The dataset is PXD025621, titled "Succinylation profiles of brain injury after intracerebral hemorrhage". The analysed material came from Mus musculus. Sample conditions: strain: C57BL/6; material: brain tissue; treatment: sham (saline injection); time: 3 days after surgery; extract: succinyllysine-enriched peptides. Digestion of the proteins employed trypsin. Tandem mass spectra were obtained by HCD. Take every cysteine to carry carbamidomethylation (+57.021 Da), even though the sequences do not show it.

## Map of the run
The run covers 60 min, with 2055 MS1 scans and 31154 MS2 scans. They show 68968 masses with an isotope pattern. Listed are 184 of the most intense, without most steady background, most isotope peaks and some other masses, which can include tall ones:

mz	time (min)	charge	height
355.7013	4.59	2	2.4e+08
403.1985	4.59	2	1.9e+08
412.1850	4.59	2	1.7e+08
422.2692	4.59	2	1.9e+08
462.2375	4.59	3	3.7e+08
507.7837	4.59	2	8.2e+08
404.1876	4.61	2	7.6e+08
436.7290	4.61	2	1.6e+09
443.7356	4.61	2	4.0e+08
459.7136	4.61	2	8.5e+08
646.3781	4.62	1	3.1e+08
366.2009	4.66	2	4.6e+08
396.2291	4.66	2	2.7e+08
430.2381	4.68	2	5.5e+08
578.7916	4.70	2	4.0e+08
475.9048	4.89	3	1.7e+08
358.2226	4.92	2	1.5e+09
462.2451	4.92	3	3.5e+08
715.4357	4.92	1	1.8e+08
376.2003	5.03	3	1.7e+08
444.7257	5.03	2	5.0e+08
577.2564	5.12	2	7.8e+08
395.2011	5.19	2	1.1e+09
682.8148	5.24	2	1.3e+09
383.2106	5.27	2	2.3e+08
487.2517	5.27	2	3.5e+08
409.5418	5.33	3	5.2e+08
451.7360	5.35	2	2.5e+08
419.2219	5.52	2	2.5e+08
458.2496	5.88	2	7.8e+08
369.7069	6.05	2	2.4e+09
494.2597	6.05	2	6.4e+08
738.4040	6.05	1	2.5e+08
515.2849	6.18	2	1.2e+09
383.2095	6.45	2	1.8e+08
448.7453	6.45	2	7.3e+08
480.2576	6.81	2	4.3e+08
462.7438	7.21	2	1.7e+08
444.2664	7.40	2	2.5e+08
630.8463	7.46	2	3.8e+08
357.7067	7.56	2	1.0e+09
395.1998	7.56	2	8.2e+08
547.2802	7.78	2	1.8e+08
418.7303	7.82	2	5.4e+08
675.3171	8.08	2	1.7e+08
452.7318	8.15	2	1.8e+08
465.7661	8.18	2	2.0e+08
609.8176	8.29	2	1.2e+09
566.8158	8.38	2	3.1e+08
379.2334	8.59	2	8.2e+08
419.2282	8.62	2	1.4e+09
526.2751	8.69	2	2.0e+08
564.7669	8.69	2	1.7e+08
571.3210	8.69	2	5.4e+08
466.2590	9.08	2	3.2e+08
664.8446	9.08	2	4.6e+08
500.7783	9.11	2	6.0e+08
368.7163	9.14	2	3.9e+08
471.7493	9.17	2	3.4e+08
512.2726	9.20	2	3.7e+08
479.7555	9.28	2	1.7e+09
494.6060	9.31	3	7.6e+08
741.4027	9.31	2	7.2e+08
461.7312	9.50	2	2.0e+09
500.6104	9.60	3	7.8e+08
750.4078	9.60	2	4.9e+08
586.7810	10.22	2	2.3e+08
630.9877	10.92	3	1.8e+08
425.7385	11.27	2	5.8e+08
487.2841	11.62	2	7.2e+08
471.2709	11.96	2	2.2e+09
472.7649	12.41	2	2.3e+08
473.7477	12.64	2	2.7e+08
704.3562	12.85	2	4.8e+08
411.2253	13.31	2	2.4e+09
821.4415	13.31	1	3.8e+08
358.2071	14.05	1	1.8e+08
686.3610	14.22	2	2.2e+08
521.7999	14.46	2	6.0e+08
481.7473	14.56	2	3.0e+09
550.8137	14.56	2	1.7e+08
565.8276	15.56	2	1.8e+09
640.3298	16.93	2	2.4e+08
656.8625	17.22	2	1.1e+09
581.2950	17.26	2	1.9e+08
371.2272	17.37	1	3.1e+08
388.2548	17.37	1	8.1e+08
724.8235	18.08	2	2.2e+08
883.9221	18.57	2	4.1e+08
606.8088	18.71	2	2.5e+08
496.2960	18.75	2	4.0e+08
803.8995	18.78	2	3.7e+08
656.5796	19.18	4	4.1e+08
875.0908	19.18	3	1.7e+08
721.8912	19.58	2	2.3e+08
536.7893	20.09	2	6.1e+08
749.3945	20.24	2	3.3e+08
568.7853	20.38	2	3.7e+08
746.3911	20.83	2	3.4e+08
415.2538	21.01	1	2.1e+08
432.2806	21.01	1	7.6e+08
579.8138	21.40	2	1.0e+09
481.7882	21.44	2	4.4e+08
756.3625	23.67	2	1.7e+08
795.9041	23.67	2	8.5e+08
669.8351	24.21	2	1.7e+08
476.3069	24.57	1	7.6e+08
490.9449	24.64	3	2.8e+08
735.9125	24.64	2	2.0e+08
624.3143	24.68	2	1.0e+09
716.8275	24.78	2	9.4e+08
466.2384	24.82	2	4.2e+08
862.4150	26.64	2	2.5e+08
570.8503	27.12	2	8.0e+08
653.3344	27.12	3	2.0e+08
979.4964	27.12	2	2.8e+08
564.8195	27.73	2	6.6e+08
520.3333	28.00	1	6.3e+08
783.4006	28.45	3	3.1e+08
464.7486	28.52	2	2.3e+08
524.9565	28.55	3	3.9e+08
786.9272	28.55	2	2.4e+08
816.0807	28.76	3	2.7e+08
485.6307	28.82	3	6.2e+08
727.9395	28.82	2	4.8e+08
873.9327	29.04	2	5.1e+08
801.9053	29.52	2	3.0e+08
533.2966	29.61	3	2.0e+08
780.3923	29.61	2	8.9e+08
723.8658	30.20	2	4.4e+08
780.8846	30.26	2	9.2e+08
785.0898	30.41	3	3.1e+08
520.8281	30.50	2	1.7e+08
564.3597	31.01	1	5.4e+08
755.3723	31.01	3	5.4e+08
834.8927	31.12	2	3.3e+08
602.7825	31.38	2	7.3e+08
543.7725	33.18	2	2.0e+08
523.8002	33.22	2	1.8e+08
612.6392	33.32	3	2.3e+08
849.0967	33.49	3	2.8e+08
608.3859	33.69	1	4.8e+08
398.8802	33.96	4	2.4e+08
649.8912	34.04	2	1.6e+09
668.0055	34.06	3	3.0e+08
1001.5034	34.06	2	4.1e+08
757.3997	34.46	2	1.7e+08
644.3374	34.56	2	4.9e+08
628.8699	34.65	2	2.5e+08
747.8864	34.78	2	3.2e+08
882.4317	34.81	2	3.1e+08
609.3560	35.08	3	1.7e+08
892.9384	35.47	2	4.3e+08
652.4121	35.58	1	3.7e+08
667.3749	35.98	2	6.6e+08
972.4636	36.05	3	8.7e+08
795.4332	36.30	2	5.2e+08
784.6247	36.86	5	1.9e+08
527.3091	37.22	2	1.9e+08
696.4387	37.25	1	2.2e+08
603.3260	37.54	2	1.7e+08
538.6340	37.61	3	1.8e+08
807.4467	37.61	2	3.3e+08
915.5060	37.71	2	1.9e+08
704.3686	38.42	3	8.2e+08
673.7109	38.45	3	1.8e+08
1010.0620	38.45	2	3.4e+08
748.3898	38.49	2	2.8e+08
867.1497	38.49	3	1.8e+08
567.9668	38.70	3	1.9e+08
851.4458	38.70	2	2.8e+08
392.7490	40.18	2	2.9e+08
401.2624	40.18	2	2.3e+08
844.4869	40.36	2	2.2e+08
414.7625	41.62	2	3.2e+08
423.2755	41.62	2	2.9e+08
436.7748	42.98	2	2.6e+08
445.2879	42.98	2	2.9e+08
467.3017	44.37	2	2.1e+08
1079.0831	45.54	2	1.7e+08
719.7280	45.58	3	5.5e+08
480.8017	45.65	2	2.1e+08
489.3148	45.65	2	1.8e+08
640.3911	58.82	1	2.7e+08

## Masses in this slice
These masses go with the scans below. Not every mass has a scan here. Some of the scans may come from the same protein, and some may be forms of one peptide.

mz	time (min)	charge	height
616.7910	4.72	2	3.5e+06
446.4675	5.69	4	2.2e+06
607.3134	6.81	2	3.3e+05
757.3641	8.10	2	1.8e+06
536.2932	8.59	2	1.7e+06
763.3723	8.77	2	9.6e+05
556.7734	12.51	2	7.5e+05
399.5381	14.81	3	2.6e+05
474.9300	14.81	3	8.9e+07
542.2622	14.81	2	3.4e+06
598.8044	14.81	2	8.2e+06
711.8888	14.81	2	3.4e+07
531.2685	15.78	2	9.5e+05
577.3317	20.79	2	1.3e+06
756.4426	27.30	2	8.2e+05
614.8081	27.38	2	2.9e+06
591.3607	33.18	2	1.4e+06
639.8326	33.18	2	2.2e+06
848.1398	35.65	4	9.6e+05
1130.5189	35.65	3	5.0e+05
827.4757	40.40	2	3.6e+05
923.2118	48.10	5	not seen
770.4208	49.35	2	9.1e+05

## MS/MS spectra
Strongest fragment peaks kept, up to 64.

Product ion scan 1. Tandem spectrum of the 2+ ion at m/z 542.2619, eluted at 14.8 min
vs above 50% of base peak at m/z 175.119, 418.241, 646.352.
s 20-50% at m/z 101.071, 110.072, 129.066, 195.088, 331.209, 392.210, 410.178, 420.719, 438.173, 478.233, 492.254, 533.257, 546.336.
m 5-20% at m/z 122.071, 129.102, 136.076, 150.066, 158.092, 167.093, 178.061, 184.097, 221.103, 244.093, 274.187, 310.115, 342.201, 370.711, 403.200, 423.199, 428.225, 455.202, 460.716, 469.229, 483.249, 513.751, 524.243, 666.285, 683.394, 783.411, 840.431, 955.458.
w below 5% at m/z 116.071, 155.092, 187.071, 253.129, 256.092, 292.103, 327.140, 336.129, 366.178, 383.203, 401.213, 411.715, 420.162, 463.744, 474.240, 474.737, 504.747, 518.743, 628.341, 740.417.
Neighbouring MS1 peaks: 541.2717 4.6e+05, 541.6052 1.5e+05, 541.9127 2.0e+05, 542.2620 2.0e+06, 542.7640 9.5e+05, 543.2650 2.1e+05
Candidate peptides:
- GADGHK[Succinyl]SGVR (good, 90%)
Matched peaks: a2 at 101.071 | immonium H at 110.072 | b2 at 129.066 | y1-NH3 at 158.092 | int. GH-CO at 167.093 | y1 at 175.119 | int. AD at 187.071 | int. GH at 195.088 | b3 at 244.093 | y2 at 274.187 | int. DGH at 310.115 | y3 at 331.209 | int. HK[Succinyl] at 366.178 | y6-H2O++ at 383.203 | y6++ at 392.210 | y4-NH3 at 401.213 | a5 at 410.178 | y7-H2O++ at 411.715 | y4 at 418.241 | b5-H2O at 420.162 | y7++ at 420.719 | int. GHK[Succinyl] at 423.199 | b5 at 438.173 | b9++ at 455.202 | y8-H2O++ at 469.229 | y8++ at 478.233 | y9-H2O++ at 504.747 | y9++ at 513.751 | p-H2O++ at 533.257 | y5-H2O at 628.341 | y5 at 646.352 | b6 at 666.285 | y6 at 783.411 | y7 at 840.431 | y8 at 955.458

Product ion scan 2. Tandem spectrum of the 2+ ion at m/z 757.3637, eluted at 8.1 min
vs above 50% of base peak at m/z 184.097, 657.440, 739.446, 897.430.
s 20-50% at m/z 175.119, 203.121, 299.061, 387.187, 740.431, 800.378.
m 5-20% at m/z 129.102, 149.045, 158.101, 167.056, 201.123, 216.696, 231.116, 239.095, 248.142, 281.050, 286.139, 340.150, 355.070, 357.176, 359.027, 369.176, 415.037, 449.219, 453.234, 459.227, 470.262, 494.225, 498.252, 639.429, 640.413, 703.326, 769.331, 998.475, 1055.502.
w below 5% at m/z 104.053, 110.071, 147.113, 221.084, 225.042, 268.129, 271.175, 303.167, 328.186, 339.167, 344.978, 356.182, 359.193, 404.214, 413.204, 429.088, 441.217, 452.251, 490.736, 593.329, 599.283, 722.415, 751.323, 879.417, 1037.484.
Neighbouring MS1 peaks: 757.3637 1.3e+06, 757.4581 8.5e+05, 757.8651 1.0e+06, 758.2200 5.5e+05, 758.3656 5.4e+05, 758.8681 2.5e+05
Candidate peptides:
- MVK[Succinyl]GTPPPSDQEK (firm, 99%)
Matched peaks: immonium M at 104.053 | y1-H2O at 129.102 | y1 at 147.113 | a2 at 203.121 | b2 at 231.116 | y3-NH3 at 387.187 | y3 at 404.214 | b3-H2O at 441.217 | y8++ at 449.219 | b3 at 459.227 | y9-H2O++ at 490.736 | int. PPPSD at 494.225 | b9++ at 498.252 | b5-H2O at 599.283 | y6 at 703.326 | y7 at 800.378 | y8-H2O at 879.417 | y8 at 897.430 | y9 at 998.475 | y10-H2O at 1037.484 | y10 at 1055.502

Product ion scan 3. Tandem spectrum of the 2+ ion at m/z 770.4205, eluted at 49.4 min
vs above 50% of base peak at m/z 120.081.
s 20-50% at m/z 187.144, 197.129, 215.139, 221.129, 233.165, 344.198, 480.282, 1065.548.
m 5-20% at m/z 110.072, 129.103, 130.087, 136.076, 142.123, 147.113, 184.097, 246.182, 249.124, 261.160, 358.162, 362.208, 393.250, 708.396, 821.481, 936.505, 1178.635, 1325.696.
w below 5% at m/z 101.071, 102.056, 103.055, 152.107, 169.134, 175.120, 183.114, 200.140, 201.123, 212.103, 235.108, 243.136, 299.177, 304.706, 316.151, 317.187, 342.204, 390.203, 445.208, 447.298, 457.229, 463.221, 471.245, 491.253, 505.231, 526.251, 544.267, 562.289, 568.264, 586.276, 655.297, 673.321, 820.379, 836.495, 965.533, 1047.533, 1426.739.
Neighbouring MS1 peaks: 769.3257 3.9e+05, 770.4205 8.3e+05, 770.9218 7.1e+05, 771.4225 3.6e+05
Candidate peptides:
- ITFLEDLK[Succinyl]SFVK (good, 90%)
Matched peaks: immonium E at 102.056 | immonium F at 120.081 | y1-H2O at 129.103 | y1-NH3 at 130.087 | y1 at 147.113 | a2 at 187.144 | b2-H2O at 197.129 | b2 at 215.139 | int. TF-CO at 221.129 | int. FL-CO at 233.165 | int. SF at 235.108 | int. LE at 243.136 | y2 at 246.182 | int. TF at 249.124 | int. FL at 261.160 | int. K[Succinyl]S at 316.151 | int. LK[Succinyl] at 342.204 | b3-H2O at 344.198 | int. LED at 358.162 | b3 at 362.208 | int. FLE at 390.203 | y3 at 393.250 | int. K[Succinyl]SF-H2O at 445.208 | int. DLK[Succinyl] at 457.229 | int. K[Succinyl]SF at 463.221 | int. LEDL at 471.245 | y4 at 480.282 | int. TFLE at 491.253 | int. FLED at 505.231 | int. K[Succinyl]SFV at 562.289 | int. EDLK[Succinyl] at 586.276 | y5 at 708.396 | y6 at 821.481 | y7 at 936.505 | y8-H2O at 1047.533 | y8 at 1065.548 | y9 at 1178.635 | y10 at 1325.696 | y11 at 1426.739

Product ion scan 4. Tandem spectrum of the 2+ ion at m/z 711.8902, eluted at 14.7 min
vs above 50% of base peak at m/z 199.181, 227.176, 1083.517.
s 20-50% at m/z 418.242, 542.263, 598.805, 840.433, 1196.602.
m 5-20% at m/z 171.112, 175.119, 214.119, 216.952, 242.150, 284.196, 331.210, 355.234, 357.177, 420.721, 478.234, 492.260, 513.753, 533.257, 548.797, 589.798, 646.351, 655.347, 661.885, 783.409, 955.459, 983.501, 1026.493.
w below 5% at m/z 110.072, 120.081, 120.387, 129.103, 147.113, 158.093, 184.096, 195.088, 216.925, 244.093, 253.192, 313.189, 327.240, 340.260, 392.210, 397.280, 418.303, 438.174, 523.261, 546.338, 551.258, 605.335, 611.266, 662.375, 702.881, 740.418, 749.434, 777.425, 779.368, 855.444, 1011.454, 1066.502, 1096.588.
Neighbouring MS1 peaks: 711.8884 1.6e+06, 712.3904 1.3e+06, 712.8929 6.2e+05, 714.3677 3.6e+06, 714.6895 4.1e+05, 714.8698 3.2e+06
Against scan 1, this peptide measures about 339.26 Da heavier. The two peak together, so the shorter may have broken off the longer in the ion source. The peaks in common include that scan's y5, y6, y6++, y7, y7++, y8, y8++ and y9++. Moved by the same mass: scan 1's b5 to 777.425 (b8 here).
Candidate peptides:
- LLIGADGHK[Succinyl]SGVR (firm, 99%)
Matched peaks: immonium H at 110.072 | y1-NH3 at 158.093 | int. IG at 171.112 | y1 at 175.119 | int. GH at 195.088 | a2 at 199.181 | b2 at 227.176 | int. IGA at 242.150 | int. GAD at 244.093 | int. LIG at 284.196 | y3 at 331.210 | b3 at 340.260 | int. LIGA at 355.234 | int. IGAD at 357.177 | y6++ at 392.210 | b4 at 397.280 | y4 at 418.242 | y7++ at 420.721 | y8++ at 478.234 | y9++ at 513.753 | y10-H2O++ at 533.257 | y10++ at 542.263 | y11-H2O++ at 589.798 | y11++ at 598.805 | y5 at 646.351 | y12++ at 655.347 | p-H2O++ at 702.881 | a8 at 749.434 | b8 at 777.425 | y6 at 783.409 | y7 at 840.433 | y8 at 955.459 | y9 at 1026.493 | y10 at 1083.517 | y11 at 1196.602

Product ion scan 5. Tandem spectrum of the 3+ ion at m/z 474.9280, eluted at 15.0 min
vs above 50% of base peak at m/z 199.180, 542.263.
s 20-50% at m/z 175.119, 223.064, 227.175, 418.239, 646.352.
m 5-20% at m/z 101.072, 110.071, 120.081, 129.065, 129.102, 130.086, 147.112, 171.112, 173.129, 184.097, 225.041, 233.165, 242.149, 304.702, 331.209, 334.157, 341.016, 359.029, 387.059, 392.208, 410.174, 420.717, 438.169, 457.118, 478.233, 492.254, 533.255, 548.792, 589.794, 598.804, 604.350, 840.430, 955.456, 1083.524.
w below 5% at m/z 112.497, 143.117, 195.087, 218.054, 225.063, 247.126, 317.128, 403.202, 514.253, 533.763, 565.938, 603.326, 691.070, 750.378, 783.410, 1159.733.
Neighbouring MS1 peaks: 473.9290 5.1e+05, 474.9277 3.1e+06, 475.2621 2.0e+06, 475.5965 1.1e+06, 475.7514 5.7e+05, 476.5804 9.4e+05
The same neutral mass as scan 4, at another charge and at about the same time. The peaks in common include that scan's y6++, y7, y7++, y8, y8++, y10, y10++ and y11++.
Candidate peptides:
- LLIGADGHK[Succinyl]SGVR (firm, 99%)
Matched peaks: int. GA-CO at 101.072 | immonium H at 110.071 | int. GA at 129.065 | int. IG-CO at 143.117 | int. IG at 171.112 | y1 at 175.119 | int. GH at 195.087 | a2 at 199.180 | b2 at 227.175 | int. IGA at 242.149 | y3 at 331.209 | y6++ at 392.208 | y4 at 418.239 | y7++ at 420.717 | y8++ at 478.233 | y10-H2O++ at 533.255 | y10++ at 542.263 | y11-H2O++ at 589.794 | y11++ at 598.804 | y5 at 646.352 | y6 at 783.410 | y7 at 840.430 | y8 at 955.456 | y10 at 1083.524

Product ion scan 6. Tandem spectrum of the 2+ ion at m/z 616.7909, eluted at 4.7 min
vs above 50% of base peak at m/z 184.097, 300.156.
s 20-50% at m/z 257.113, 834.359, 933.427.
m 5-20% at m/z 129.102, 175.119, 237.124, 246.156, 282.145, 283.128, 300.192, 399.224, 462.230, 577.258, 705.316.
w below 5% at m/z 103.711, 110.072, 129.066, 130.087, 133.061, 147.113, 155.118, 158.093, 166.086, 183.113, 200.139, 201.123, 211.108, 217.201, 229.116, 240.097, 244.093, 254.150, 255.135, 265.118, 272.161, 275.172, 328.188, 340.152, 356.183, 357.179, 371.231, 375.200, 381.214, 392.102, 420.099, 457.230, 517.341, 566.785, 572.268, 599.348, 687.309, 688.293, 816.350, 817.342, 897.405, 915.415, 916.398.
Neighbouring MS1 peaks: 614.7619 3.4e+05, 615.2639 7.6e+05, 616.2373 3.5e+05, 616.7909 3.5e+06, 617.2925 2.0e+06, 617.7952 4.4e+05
Candidate peptides:
- AK[Succinyl]VEQDSEAR (firm, 99%)
Matched peaks: y1-NH3 at 158.093 | y1 at 175.119 | int. VE-CO at 201.123 | int. VE-H2O at 211.108 | int. VE at 229.116 | int. QD at 244.093 | y2 at 246.156 | a2 at 272.161 | b2-H2O at 282.145 | b2-NH3 at 283.128 | b2 at 300.156 | int. K[Succinyl]V-CO at 300.192 | int. K[Succinyl]V at 328.188 | int. VEQ at 357.179 | a3 at 371.231 | y3 at 375.200 | b3-H2O at 381.214 | b3 at 399.224 | int. K[Succinyl]VE at 457.230 | y4 at 462.230 | y9-H2O++ at 572.268 | y5 at 577.258 | y6-H2O at 687.309 | y6-NH3 at 688.293 | y6 at 705.316 | y7-H2O at 816.350 | y7 at 834.359 | y8-H2O at 915.415 | y8-NH3 at 916.398 | y8 at 933.427

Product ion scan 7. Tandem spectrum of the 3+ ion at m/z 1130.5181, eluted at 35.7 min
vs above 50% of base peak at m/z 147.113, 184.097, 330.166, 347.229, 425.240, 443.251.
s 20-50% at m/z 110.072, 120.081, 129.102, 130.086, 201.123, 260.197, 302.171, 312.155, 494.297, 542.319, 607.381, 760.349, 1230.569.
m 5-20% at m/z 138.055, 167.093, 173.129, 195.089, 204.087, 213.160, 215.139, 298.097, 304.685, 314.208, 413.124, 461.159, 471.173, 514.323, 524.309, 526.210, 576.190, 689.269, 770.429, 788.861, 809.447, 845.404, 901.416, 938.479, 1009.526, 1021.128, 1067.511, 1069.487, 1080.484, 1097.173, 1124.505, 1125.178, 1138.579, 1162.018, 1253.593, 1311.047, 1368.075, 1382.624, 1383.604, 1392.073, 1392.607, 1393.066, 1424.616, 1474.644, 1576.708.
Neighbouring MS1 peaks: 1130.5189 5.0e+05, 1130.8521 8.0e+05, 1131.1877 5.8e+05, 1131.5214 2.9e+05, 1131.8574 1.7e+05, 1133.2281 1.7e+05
Candidate peptides:
- K[Succinyl]TLVLDCHYPEDEIGHEDEAESDIFSIK (firm, 99%)
Matched peaks: immonium H at 110.072 | immonium F at 120.081 | y1-H2O at 129.102 | y1-NH3 at 130.086 | y1 at 147.113 | int. GH-CO at 167.093 | int. GH at 195.089 | a1 at 201.123 | int. LV at 213.160 | int. TL at 215.139 | y2 at 260.197 | int. CH at 298.097 | a2 at 302.171 | b2-H2O at 312.155 | int. TLV at 314.208 | b2 at 330.166 | y3 at 347.229 | int. DCH at 413.124 | b3-H2O at 425.240 | b3 at 443.251 | int. CHY at 461.159 | int. PEDE at 471.173 | y4 at 494.297 | a4 at 514.323 | b4-H2O at 524.309 | int. LDCH at 526.210 | b4 at 542.319 | int. DCHY at 576.190 | y5 at 607.381 | y13++ at 760.349 | b6 at 770.429 | y14++ at 788.861 | y7 at 809.447 | y15++ at 845.404 | y16-NH3++ at 901.416 | y8 at 938.479 | y9 at 1009.526 | b8 at 1067.511 | y19++ at 1080.484 | p-H2O+++ at 1124.505 | y20++ at 1162.018 | y11 at 1253.593 | y23++ at 1368.075 | y12 at 1382.624 | b23++ at 1392.073 | y24++ at 1424.616 | y14 at 1576.708

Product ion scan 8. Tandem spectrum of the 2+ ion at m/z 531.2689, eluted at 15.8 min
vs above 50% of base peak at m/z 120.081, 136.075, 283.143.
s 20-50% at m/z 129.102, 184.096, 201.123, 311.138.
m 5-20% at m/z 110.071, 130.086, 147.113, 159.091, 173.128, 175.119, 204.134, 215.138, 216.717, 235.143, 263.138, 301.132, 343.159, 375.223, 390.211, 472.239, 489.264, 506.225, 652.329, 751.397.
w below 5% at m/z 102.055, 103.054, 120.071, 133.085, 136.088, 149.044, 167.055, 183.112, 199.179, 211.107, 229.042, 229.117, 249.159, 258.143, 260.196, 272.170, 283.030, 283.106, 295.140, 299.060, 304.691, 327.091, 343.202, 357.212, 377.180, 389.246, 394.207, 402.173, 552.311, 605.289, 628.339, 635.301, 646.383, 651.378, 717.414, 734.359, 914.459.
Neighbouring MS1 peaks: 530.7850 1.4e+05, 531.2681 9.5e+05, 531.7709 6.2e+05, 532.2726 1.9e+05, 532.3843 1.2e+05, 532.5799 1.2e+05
Candidate peptides:
- FYVYNK[Succinyl]K (firm, 99%)
Matched peaks: immonium F at 120.081 | y1-H2O at 129.102 | y1-NH3 at 130.086 | immonium Y at 136.075 | y1 at 147.113 | int. YV-CO at 235.143 | int. YV at 263.138 | a2 at 283.143 | b2 at 311.138 | int. NK[Succinyl] at 343.159 | y2-H2O at 357.212 | y2 at 375.223 | int. VYN at 377.180 | y3-NH3 at 472.239 | y3 at 489.264 | int. YNK[Succinyl] at 506.225 | int. VYNK[Succinyl] at 605.289 | y4-NH3 at 635.301 | y4 at 652.329 | y5 at 751.397 | y6 at 914.459

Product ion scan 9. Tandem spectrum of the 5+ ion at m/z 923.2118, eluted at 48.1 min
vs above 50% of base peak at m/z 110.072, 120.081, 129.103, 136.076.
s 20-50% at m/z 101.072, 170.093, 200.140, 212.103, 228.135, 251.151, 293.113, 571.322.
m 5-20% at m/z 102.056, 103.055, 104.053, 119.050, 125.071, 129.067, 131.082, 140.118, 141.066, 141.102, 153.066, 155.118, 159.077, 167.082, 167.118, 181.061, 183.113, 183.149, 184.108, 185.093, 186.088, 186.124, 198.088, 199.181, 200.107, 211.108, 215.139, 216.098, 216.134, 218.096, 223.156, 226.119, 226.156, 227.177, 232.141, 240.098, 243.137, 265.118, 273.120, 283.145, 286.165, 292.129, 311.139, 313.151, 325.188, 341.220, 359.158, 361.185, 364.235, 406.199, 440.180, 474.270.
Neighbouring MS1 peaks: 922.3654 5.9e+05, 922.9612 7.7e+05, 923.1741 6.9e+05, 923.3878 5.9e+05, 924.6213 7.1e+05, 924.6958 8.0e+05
Candidate peptides:
- EVSFQATGDSEWRDTN[Deamidated]YTLNTDSLDWALYDHLMDFLADR (speculative, 20%)
- EVSFQATGDSEWRDTNYTLN[Deamidated]TDSLDWALYDHLMDFLADR (speculative, 20%)
- EVSFQ[Deamidated]ATGDSEWRDTNYTLNTDSLDWALYDHLMDFLADR (speculative, 5%)
- EVSFQATGDSEWRDTNYTLNTDSLDWALYDHLMDFLADR picked at isotope +1 (speculative, 5%)
A deamidated peptide is hard to tell from a heavier isotope of the unmodified one.
Matched peaks (first sequence): immonium Q at 101.072 | a1 at 102.056 | immonium M at 104.053 | immonium H at 110.072 | immonium F at 120.081 | immonium Y at 136.076 | b2-H2O at 211.108 | y2-NH3 at 273.120 | y3 at 361.185 | y4 at 474.270

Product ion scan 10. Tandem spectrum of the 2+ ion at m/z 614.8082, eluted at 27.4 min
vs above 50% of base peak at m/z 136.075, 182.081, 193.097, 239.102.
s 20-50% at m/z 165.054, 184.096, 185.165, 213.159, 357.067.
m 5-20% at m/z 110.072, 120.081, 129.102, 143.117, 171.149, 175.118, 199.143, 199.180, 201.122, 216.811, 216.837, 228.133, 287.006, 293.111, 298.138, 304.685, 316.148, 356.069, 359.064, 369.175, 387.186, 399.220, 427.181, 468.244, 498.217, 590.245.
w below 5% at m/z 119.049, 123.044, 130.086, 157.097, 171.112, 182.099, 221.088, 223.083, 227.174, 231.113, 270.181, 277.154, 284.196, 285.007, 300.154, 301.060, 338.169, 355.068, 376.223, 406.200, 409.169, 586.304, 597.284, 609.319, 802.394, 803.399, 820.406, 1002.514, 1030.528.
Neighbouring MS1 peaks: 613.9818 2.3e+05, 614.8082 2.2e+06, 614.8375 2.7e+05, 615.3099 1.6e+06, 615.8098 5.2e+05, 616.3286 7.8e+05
Candidate peptides:
- VLYESK[Succinyl]AVGY (good, 90%)
Matched peaks: int. VG-CO at 129.102 | immonium Y at 136.075 | int. AV-CO at 143.117 | int. VG at 157.097 | int. AV at 171.112 | y1 at 182.081 | a2 at 185.165 | b2 at 213.159 | int. AVG at 228.133 | y2 at 239.102 | int. LY at 277.154 | int. YE at 293.111 | int. SK[Succinyl]-H2O at 298.138 | int. K[Succinyl]A at 300.154 | int. SK[Succinyl] at 316.148 | y3 at 338.169 | int. SK[Succinyl]A-H2O at 369.175 | b3 at 376.223 | int. SK[Succinyl]A at 387.186 | int. K[Succinyl]AV at 399.220 | b6-H2O at 802.394 | b6 at 820.406

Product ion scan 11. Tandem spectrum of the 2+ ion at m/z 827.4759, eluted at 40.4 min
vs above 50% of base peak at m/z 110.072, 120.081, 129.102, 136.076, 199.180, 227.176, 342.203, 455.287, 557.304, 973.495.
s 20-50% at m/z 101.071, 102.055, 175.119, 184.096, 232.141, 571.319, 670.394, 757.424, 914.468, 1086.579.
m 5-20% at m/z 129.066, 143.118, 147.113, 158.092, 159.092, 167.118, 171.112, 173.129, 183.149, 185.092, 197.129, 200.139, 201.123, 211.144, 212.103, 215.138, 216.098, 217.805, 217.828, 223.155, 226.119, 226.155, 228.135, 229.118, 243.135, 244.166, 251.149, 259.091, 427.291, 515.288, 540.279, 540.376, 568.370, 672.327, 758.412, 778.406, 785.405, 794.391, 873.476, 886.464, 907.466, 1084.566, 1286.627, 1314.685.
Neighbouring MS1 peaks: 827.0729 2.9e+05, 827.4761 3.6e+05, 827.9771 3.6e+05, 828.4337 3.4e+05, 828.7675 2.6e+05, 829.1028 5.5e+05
Candidate peptides:
- IILDLISESPIK[Succinyl]GR (good, 90%)
- IILDLISESIPK[Succinyl]GR (speculative, 10%)
The order of two neighbouring residues is in doubt.
Matched peaks (first sequence): immonium E at 102.055 | y1-NH3 at 158.092 | y1 at 175.119 | a2 at 199.180 | b2 at 227.176 | y2 at 232.141 | int. ILD at 342.203 | a4 at 427.291 | b4 at 455.287 | a5 at 540.376 | b5 at 568.370 | y5 at 670.394 | y6 at 757.424 | y7 at 886.464 | y8 at 973.495 | y9 at 1086.579 | y11 at 1314.685

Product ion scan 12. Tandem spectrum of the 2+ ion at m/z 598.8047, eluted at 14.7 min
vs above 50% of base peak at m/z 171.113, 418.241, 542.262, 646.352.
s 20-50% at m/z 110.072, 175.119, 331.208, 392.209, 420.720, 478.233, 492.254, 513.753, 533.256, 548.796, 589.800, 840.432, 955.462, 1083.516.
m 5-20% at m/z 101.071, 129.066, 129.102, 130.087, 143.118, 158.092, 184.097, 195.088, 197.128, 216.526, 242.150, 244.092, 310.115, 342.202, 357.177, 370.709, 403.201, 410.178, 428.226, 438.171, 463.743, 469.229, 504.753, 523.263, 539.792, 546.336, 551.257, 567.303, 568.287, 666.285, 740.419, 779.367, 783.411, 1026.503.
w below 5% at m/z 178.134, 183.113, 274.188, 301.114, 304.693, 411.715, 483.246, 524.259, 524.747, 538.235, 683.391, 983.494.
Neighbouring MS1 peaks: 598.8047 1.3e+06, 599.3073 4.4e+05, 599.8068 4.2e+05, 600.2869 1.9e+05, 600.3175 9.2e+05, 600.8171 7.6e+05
Compared with scan 1, this peptide measures about 113.09 Da heavier. The two peak together, so the shorter may have broken off the longer in the ion source. The peaks in common include that scan's y5, y6, y6++, y7, y7++, y8, y8++ and y9++. Shifted by that mass: that scan's b2 to 242.150 (b3 here), b3 to 357.177 (b4 here), b5 to 551.257 (b6 here), b6 to 779.367 (b7 here).
Candidate peptides:
- IGADGHK[Succinyl]SGVR (good, 90%)
Matched peaks: int. GA-CO at 101.071 | immonium H at 110.072 | int. GA at 129.066 | a2 at 143.118 | y1-NH3 at 158.092 | b2 at 171.113 | y1 at 175.119 | int. GH at 195.088 | b3 at 242.150 | int. GAD at 244.092 | y2 at 274.188 | int. GADG at 301.114 | int. DGH at 310.115 | y3 at 331.208 | b4 at 357.177 | y6++ at 392.209 | y7-H2O++ at 411.715 | y4 at 418.241 | y7++ at 420.720 | y8-H2O++ at 469.229 | y8++ at 478.233 | y9++ at 513.753 | a6 at 523.263 | y10++ at 542.262 | b6 at 551.257 | p-H2O++ at 589.800 | y5 at 646.352 | b7 at 779.367 | y6 at 783.411 | y7 at 840.432 | y8 at 955.462 | y9 at 1026.503 | y10 at 1083.516

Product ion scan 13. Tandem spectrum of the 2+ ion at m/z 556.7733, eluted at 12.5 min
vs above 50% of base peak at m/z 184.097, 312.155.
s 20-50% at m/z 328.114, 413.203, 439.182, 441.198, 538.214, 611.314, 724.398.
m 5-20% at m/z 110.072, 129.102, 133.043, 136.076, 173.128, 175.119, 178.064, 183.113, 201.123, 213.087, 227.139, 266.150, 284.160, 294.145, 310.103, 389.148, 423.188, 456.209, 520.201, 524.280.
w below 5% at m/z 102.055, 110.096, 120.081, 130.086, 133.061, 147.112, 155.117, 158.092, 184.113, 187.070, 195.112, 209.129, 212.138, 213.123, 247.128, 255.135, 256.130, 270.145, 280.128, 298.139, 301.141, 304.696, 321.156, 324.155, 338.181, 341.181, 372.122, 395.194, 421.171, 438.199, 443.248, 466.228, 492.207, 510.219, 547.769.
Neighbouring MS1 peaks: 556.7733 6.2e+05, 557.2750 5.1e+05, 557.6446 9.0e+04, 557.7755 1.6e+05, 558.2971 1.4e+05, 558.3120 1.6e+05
Candidate peptides:
- CK[Succinyl]ISSVYR (firm, 99%)
Matched peaks: a1 at 133.043 | immonium Y at 136.076 | y1-NH3 at 158.092 | y1 at 175.119 | y2-NH3 at 321.156 | y2 at 338.181 | b2-NH3 at 372.122 | b2 at 389.148 | y4 at 524.280 | p-H2O++ at 547.769 | y5 at 611.314 | y6 at 724.398

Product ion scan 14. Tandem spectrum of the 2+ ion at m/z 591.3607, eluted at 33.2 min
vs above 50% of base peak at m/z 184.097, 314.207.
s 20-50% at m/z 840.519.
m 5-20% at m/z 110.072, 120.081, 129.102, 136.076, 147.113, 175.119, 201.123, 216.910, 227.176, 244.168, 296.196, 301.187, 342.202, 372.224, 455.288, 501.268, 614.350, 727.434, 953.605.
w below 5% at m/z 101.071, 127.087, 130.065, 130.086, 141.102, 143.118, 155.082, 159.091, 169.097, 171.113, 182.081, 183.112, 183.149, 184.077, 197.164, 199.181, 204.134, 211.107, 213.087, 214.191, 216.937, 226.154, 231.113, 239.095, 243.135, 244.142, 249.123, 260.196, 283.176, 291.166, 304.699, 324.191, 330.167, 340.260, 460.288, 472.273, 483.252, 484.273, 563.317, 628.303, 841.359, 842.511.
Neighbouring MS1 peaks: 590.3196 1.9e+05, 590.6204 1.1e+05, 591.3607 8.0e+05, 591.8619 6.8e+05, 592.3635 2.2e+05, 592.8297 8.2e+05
Candidate peptides:
- K[Succinyl]ILLLEAGPK (firm, 99%)
Matched peaks: int. GP-CO at 127.087 | y1-H2O at 129.102 | y1-NH3 at 130.086 | y1 at 147.113 | int. GP at 155.082 | int. IL-CO at 199.181 | a1 at 201.123 | y2-H2O at 226.154 | int. IL at 227.176 | int. LE at 243.135 | y2 at 244.168 | y3-H2O at 283.176 | y3 at 301.187 | a2 at 314.207 | b2-H2O at 324.191 | int. ILL at 340.260 | b2 at 342.202 | y4 at 372.224 | b3 at 455.288 | y5-H2O at 483.252 | y5 at 501.268 | y6 at 614.350 | y7 at 727.434 | y8 at 840.519 | y9 at 953.605

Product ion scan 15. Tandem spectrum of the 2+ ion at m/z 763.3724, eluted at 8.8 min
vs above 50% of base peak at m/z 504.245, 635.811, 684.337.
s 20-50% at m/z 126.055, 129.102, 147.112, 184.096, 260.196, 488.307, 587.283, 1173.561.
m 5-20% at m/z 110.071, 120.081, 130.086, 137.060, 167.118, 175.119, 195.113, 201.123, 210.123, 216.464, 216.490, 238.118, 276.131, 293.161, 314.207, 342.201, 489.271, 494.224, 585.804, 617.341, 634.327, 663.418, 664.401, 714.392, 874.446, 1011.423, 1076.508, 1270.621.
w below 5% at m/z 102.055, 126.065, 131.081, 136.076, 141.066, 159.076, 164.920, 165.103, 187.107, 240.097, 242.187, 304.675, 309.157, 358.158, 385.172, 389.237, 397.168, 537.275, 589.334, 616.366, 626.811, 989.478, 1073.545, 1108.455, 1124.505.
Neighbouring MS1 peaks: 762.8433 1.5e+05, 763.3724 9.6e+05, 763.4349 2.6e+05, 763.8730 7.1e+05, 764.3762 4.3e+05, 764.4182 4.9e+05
Candidate peptides:
- GTPPPSDQEK[Succinyl]ELK (firm, 99%)
Matched peaks: immonium E at 102.055 | y1-H2O at 129.102 | y1-NH3 at 130.086 | a2 at 131.081 | b2-H2O at 141.066 | y1 at 147.112 | b2 at 159.076 | int. PP-CO at 167.118 | int. PP at 195.113 | b3-H2O at 238.118 | y2-H2O at 242.187 | y2 at 260.196 | int. EK[Succinyl] at 358.158 | y3 at 389.237 | int. PPSD at 397.168 | int. PPPSD at 494.224 | y9++ at 587.283 | y10-H2O++ at 626.811 | y10++ at 635.811 | y11++ at 684.337 | y6 at 874.446 | y7 at 989.478 | y8 at 1076.508 | y9 at 1173.561 | y10 at 1270.621

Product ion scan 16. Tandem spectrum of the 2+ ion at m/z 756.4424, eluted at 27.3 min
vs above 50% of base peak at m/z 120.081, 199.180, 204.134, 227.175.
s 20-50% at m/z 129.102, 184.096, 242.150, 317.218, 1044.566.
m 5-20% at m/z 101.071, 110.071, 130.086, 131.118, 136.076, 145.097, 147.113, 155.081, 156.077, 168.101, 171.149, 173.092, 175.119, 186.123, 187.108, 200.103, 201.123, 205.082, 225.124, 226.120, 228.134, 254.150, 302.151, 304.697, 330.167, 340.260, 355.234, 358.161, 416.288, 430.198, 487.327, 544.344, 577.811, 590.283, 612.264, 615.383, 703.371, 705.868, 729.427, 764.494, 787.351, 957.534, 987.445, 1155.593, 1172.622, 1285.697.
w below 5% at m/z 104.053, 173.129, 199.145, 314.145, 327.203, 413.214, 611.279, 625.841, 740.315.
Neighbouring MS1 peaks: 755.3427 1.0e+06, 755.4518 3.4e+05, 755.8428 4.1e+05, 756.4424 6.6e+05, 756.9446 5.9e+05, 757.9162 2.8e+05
Candidate peptides:
- ILLQSK[Succinyl]NAGAVIGK (firm, 99%)
Matched peaks: immonium Q at 101.071 | y1-H2O at 129.102 | y1-NH3 at 130.086 | y1 at 147.113 | y2-H2O at 186.123 | y2-NH3 at 187.108 | a2 at 199.180 | int. AGA at 200.103 | y2 at 204.134 | b2 at 227.175 | int. GAV at 228.134 | int. LQ at 242.150 | int. NAGA at 314.145 | y3 at 317.218 | b3 at 340.260 | int. LLQ at 355.234 | y4 at 416.288 | y5 at 487.327 | y6 at 544.344 | y11-H2O++ at 577.811 | y7 at 615.383 | y8 at 729.427 | y9 at 957.534 | y10 at 1044.566 | y11-NH3 at 1155.593 | y11 at 1172.622 | y12 at 1285.697

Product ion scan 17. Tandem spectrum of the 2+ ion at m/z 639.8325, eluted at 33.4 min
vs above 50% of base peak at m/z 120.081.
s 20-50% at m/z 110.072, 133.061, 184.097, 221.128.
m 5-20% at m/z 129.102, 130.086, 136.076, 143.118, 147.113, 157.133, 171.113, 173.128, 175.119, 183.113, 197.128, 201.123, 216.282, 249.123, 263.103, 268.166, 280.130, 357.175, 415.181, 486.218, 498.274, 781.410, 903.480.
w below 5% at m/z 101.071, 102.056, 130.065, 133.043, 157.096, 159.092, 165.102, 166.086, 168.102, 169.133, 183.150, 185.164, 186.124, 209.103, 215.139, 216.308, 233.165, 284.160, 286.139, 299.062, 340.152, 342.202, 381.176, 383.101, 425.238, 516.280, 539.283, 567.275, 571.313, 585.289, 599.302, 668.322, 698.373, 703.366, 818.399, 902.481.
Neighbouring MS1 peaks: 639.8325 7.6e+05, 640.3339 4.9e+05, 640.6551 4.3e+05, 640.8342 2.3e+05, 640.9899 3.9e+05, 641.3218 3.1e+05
Candidate peptides:
- VAGEK[Succinyl]ITVTFN (good, 90%)
Matched peaks: immonium E at 102.056 | immonium F at 120.081 | y1 at 133.061 | a2 at 143.118 | b2 at 171.113 | y2-NH3 at 263.103 | y2 at 280.130 | b4 at 357.175 | y3 at 381.176 | int. GEK[Succinyl] at 415.181 | int. AGEK[Succinyl] at 486.218 | b5-H2O at 567.275 | b5 at 585.289 | b6 at 698.373 | b7-H2O at 781.410

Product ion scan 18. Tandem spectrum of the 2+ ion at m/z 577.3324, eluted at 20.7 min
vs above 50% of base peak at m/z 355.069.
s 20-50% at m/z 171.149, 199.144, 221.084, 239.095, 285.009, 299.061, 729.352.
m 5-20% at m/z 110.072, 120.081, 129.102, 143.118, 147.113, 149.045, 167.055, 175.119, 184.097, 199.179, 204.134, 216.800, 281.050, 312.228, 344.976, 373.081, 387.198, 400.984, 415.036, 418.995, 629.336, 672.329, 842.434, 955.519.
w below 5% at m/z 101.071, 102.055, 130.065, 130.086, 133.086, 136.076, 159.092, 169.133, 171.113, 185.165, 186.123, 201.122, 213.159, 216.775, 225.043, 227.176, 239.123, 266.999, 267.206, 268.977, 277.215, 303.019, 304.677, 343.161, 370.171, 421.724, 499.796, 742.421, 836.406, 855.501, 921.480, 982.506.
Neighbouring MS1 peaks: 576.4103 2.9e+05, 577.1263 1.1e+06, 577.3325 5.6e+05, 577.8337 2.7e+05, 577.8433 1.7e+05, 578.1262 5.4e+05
Candidate peptides:
- VVLIGGK[Succinyl]PDR (firm, 99%)
Matched peaks: a2 at 171.149 | y1 at 175.119 | b2 at 199.144 | b3 at 312.228 | int. GGK[Succinyl] at 343.161 | y3-NH3 at 370.171 | y3 at 387.198 | y7++ at 421.724 | y5 at 672.329 | y6 at 729.352 | y7 at 842.434 | y8 at 955.519

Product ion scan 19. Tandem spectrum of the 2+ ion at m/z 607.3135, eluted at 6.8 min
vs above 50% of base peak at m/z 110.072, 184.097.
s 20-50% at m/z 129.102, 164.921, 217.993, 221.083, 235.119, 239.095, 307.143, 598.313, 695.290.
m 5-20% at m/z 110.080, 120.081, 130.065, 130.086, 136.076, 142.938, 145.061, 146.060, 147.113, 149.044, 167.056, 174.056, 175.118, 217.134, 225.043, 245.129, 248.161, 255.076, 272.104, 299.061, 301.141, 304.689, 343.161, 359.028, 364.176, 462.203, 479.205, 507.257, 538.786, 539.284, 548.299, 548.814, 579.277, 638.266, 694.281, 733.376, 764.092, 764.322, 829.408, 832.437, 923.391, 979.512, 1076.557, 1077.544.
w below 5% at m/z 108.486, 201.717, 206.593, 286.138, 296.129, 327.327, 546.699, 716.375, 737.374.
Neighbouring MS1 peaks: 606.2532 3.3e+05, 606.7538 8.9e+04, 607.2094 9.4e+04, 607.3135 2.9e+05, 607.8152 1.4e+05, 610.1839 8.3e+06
Candidate peptides:
- HPFVQEK[Succinyl]TK (firm, 99%)
Matched peaks: immonium H at 110.072 | immonium F at 120.081 | y1-H2O at 129.102 | y1-NH3 at 130.086 | y1 at 147.113 | b2 at 235.119 | y2 at 248.161 | b3-H2O at 364.176 | y8++ at 538.786 | p-H2O++ at 598.313 | y5 at 733.376 | int. PFVQEK[Succinyl] at 829.408 | y6 at 832.437 | y7 at 979.512 | y8 at 1076.557

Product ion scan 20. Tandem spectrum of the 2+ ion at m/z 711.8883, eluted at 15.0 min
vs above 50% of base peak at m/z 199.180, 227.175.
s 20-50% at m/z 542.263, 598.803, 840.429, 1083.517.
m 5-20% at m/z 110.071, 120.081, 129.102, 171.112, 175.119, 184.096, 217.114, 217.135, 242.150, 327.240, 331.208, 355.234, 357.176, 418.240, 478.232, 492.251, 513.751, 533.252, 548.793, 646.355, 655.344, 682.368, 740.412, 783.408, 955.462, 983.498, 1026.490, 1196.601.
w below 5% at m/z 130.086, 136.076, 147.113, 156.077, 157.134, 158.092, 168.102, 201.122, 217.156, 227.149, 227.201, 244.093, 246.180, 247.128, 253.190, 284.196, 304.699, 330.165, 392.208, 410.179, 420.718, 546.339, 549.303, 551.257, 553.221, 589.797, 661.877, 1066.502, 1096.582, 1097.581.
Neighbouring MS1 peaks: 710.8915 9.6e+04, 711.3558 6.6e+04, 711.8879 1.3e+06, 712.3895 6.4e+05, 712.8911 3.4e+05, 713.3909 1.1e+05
Same neutral mass as scan 5, at another charge and at about the same time. Shared peaks include that scan's y6++, y7, y7++, y8, y8++, y10, y10++ and y11++.
Candidate peptides:
- LLIGADGHK[Succinyl]SGVR (firm, 99%)
Matched peaks: immonium H at 110.071 | y1-NH3 at 158.092 | int. IG at 171.112 | y1 at 175.119 | a2 at 199.180 | b2 at 227.175 | int. IGA at 242.150 | int. GAD at 244.093 | int. LIG at 284.196 | y3 at 331.208 | int. LIGA at 355.234 | int. IGAD at 357.176 | y6++ at 392.208 | y4 at 418.240 | y7++ at 420.718 | y8++ at 478.232 | y9++ at 513.751 | y10-H2O++ at 533.252 | y10++ at 542.263 | y11-H2O++ at 589.797 | y11++ at 598.803 | y5 at 646.355 | y12++ at 655.344 | y6 at 783.408 | y7 at 840.429 | y8 at 955.462 | y9 at 1026.490 | y10 at 1083.517 | y11 at 1196.601

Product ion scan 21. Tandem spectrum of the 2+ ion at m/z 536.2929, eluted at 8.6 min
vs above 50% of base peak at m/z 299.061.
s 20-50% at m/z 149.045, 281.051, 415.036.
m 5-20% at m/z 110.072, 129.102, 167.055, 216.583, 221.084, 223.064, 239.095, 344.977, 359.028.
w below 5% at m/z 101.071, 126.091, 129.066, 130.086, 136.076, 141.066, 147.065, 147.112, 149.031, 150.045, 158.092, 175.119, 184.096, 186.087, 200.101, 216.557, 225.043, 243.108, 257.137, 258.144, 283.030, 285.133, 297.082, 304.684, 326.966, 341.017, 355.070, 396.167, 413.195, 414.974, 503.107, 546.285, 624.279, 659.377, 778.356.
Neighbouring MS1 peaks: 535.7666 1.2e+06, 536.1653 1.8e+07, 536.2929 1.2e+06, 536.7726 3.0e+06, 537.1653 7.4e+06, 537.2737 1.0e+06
Candidate peptides:
- NAGAVIGK[Succinyl]GGK (good, 90%)
Matched peaks: y1-H2O at 129.102 | y1-NH3 at 130.086 | y1 at 147.112 | a2 at 158.092 | b2 at 186.087 | b3 at 243.108 | y5 at 546.285 | y6 at 659.377

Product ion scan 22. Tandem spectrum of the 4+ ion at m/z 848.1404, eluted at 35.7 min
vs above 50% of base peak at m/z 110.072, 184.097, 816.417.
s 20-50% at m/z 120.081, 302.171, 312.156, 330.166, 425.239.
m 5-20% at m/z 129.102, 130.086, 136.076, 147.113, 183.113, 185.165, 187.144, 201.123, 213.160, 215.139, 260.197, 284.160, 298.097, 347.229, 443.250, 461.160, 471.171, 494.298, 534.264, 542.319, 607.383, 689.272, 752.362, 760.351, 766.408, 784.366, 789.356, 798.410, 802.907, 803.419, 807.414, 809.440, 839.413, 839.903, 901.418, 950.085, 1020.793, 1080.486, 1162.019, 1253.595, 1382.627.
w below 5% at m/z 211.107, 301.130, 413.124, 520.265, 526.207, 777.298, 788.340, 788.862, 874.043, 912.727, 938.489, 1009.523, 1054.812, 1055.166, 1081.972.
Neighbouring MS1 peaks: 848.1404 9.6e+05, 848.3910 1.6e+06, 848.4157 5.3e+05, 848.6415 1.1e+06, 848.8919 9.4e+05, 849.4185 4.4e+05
Same neutral mass as scan 7, at another charge and at about the same time. Shared peaks include scan 7's y8, y9, y11, y12, y13++, y14++, y19++ and y20++.
Candidate peptides:
- K[Succinyl]TLVLDCHYPEDEIGHEDEAESDIFSIK (firm, 99%)
Matched peaks: immonium H at 110.072 | immonium F at 120.081 | y1-H2O at 129.102 | y1-NH3 at 130.086 | immonium Y at 136.076 | y1 at 147.113 | int. LV-CO at 185.165 | int. TL-CO at 187.144 | a1 at 201.123 | int. LV at 213.160 | int. TL at 215.139 | y2 at 260.197 | int. CH at 298.097 | int. HY at 301.130 | a2 at 302.171 | b2-H2O at 312.156 | b2 at 330.166 | y3 at 347.229 | int. DCH at 413.124 | b3-H2O at 425.239 | b3 at 443.250 | int. CHY at 461.160 | int. PEDE at 471.171 | y4 at 494.298 | int. LDCH at 526.207 | b8++ at 534.264 | b4 at 542.319 | y5 at 607.383 | y13++ at 760.351 | y14++ at 788.862 | y7 at 809.440 | y22+++ at 874.043 | y16-NH3++ at 901.418 | y8 at 938.489 | y24+++ at 950.085 | y9 at 1009.523 | y26+++ at 1020.793 | y19++ at 1080.486 | y20++ at 1162.019 | y11 at 1253.595 | y12 at 1382.627

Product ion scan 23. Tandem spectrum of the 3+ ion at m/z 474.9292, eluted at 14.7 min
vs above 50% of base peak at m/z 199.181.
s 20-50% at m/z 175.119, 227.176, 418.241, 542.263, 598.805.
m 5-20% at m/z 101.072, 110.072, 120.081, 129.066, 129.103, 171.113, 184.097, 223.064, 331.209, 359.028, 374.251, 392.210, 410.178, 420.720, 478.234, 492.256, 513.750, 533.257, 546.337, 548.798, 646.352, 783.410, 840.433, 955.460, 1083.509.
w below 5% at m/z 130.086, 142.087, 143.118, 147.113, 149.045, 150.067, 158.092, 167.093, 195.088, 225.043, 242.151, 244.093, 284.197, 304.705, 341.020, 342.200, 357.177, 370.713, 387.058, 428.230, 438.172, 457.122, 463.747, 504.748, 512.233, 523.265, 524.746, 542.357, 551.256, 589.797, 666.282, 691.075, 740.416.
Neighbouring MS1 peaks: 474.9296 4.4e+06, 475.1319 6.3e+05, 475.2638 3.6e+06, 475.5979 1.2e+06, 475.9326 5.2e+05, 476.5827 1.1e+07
The same neutral mass as scan 4, in a different charge state and at about the same time. The peaks in common include scan 4's y7, y7++, y8, y8++, y9++, y10, y10++ and y11++.
Candidate peptides:
- LLIGADGHK[Succinyl]SGVR (firm, 99%)
Matched peaks: int. GA-CO at 101.072 | immonium H at 110.072 | int. GA at 129.066 | int. IG-CO at 143.118 | y1-NH3 at 158.092 | int. GH-CO at 167.093 | int. IG at 171.113 | y1 at 175.119 | int. GH at 195.088 | a2 at 199.181 | b2 at 227.176 | int. IGA at 242.151 | int. GAD at 244.093 | int. LIG at 284.197 | y3 at 331.209 | int. IGAD at 357.177 | y6++ at 392.210 | y4 at 418.241 | y7++ at 420.720 | y8++ at 478.234 | y9-H2O++ at 504.748 | y9++ at 513.750 | y10-H2O++ at 533.257 | y10++ at 542.263 | y11-H2O++ at 589.797 | y11++ at 598.805 | y5 at 646.352 | y6 at 783.410 | y7 at 840.433 | y8 at 955.460 | y10 at 1083.509

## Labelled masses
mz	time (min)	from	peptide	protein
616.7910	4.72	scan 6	AK[Succinyl]VEQDSEAR	Lactb
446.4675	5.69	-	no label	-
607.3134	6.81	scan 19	HPFVQEK[Succinyl]TK	Add2
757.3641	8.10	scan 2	MVK[Succinyl]GTPPPSDQEK	Lactb
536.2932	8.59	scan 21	NAGAVIGK[Succinyl]GGK	Hnrnpk
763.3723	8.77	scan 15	GTPPPSDQEK[Succinyl]ELK	Lactb
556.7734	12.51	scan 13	CK[Succinyl]ISSVYR	Add2
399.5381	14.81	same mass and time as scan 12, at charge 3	IGADGHK[Succinyl]SGVR	Coq6
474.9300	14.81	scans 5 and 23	LLIGADGHK[Succinyl]SGVR	Coq6
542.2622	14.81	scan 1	GADGHK[Succinyl]SGVR	Coq6
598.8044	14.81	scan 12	IGADGHK[Succinyl]SGVR	Coq6
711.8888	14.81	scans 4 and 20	LLIGADGHK[Succinyl]SGVR	Coq6
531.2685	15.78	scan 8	FYVYNK[Succinyl]K	Lactb
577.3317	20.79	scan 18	VVLIGGK[Succinyl]PDR	Hnrnpk
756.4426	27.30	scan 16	ILLQSK[Succinyl]NAGAVIGK	Hnrnpk
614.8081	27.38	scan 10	VLYESK[Succinyl]AVGY	Coq6
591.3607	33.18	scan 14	K[Succinyl]ILLLEAGPK	Coq6
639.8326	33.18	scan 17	VAGEK[Succinyl]ITVTFN	C1qbp
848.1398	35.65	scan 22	K[Succinyl]TLVLDCHYPEDEIGHEDEAESDIFSIK	C1qbp
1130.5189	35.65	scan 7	K[Succinyl]TLVLDCHYPEDEIGHEDEAESDIFSIK	C1qbp
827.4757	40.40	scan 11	IILDLISESPIK[Succinyl]GR	Hnrnpk
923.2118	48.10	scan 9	EVSFQATGDSEWRDTN[Deamidated]YTLNTDSLDWALYDHLMDFLADR (only a guess)	C1qbp, if the peptide is right
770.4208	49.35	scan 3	ITFLEDLK[Succinyl]SFVK	C1qbp

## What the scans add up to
- Scans 1, 4, 5, 10, 12, 14, 20 and 23: 5 peptides of Ubiquinone biosynthesis monooxygenase COQ6, mitochondrial (Coq6, Q8R1S0). These scans cover residues 72-81, 173-182 and 211-223 of its 476 residues.
- Scans 2, 6, 8 and 15: 4 peptides of Serine beta-lactamase-like protein LACTB, mitochondrial (Lactb, Q9EP89). These scans cover residues 239-254, 269-278 and 378-384 of its 551 residues.
- Scans 3, 7, 17 and 22: 3 peptides of Complement component 1 Q subcomponent-binding protein, mitochondrial (C1qbp, O35658). These scans cover residues 121-131, 176-203 and 265-276 of its 278 residues. Scan 9 may belong here too.
- Scans 11, 16, 18 and 21: 4 peptides of Heterogeneous nuclear ribonucleoprotein K (Hnrnpk, P61979). These scans cover residues 47-63, 192-201 and 208-221 of its 463 residues.
- Scans 13 and 19: 2 peptides of Beta-adducin (Add2, Q9QYB8). These scans cover residues 135-142 and 385-393 of its 725 residues.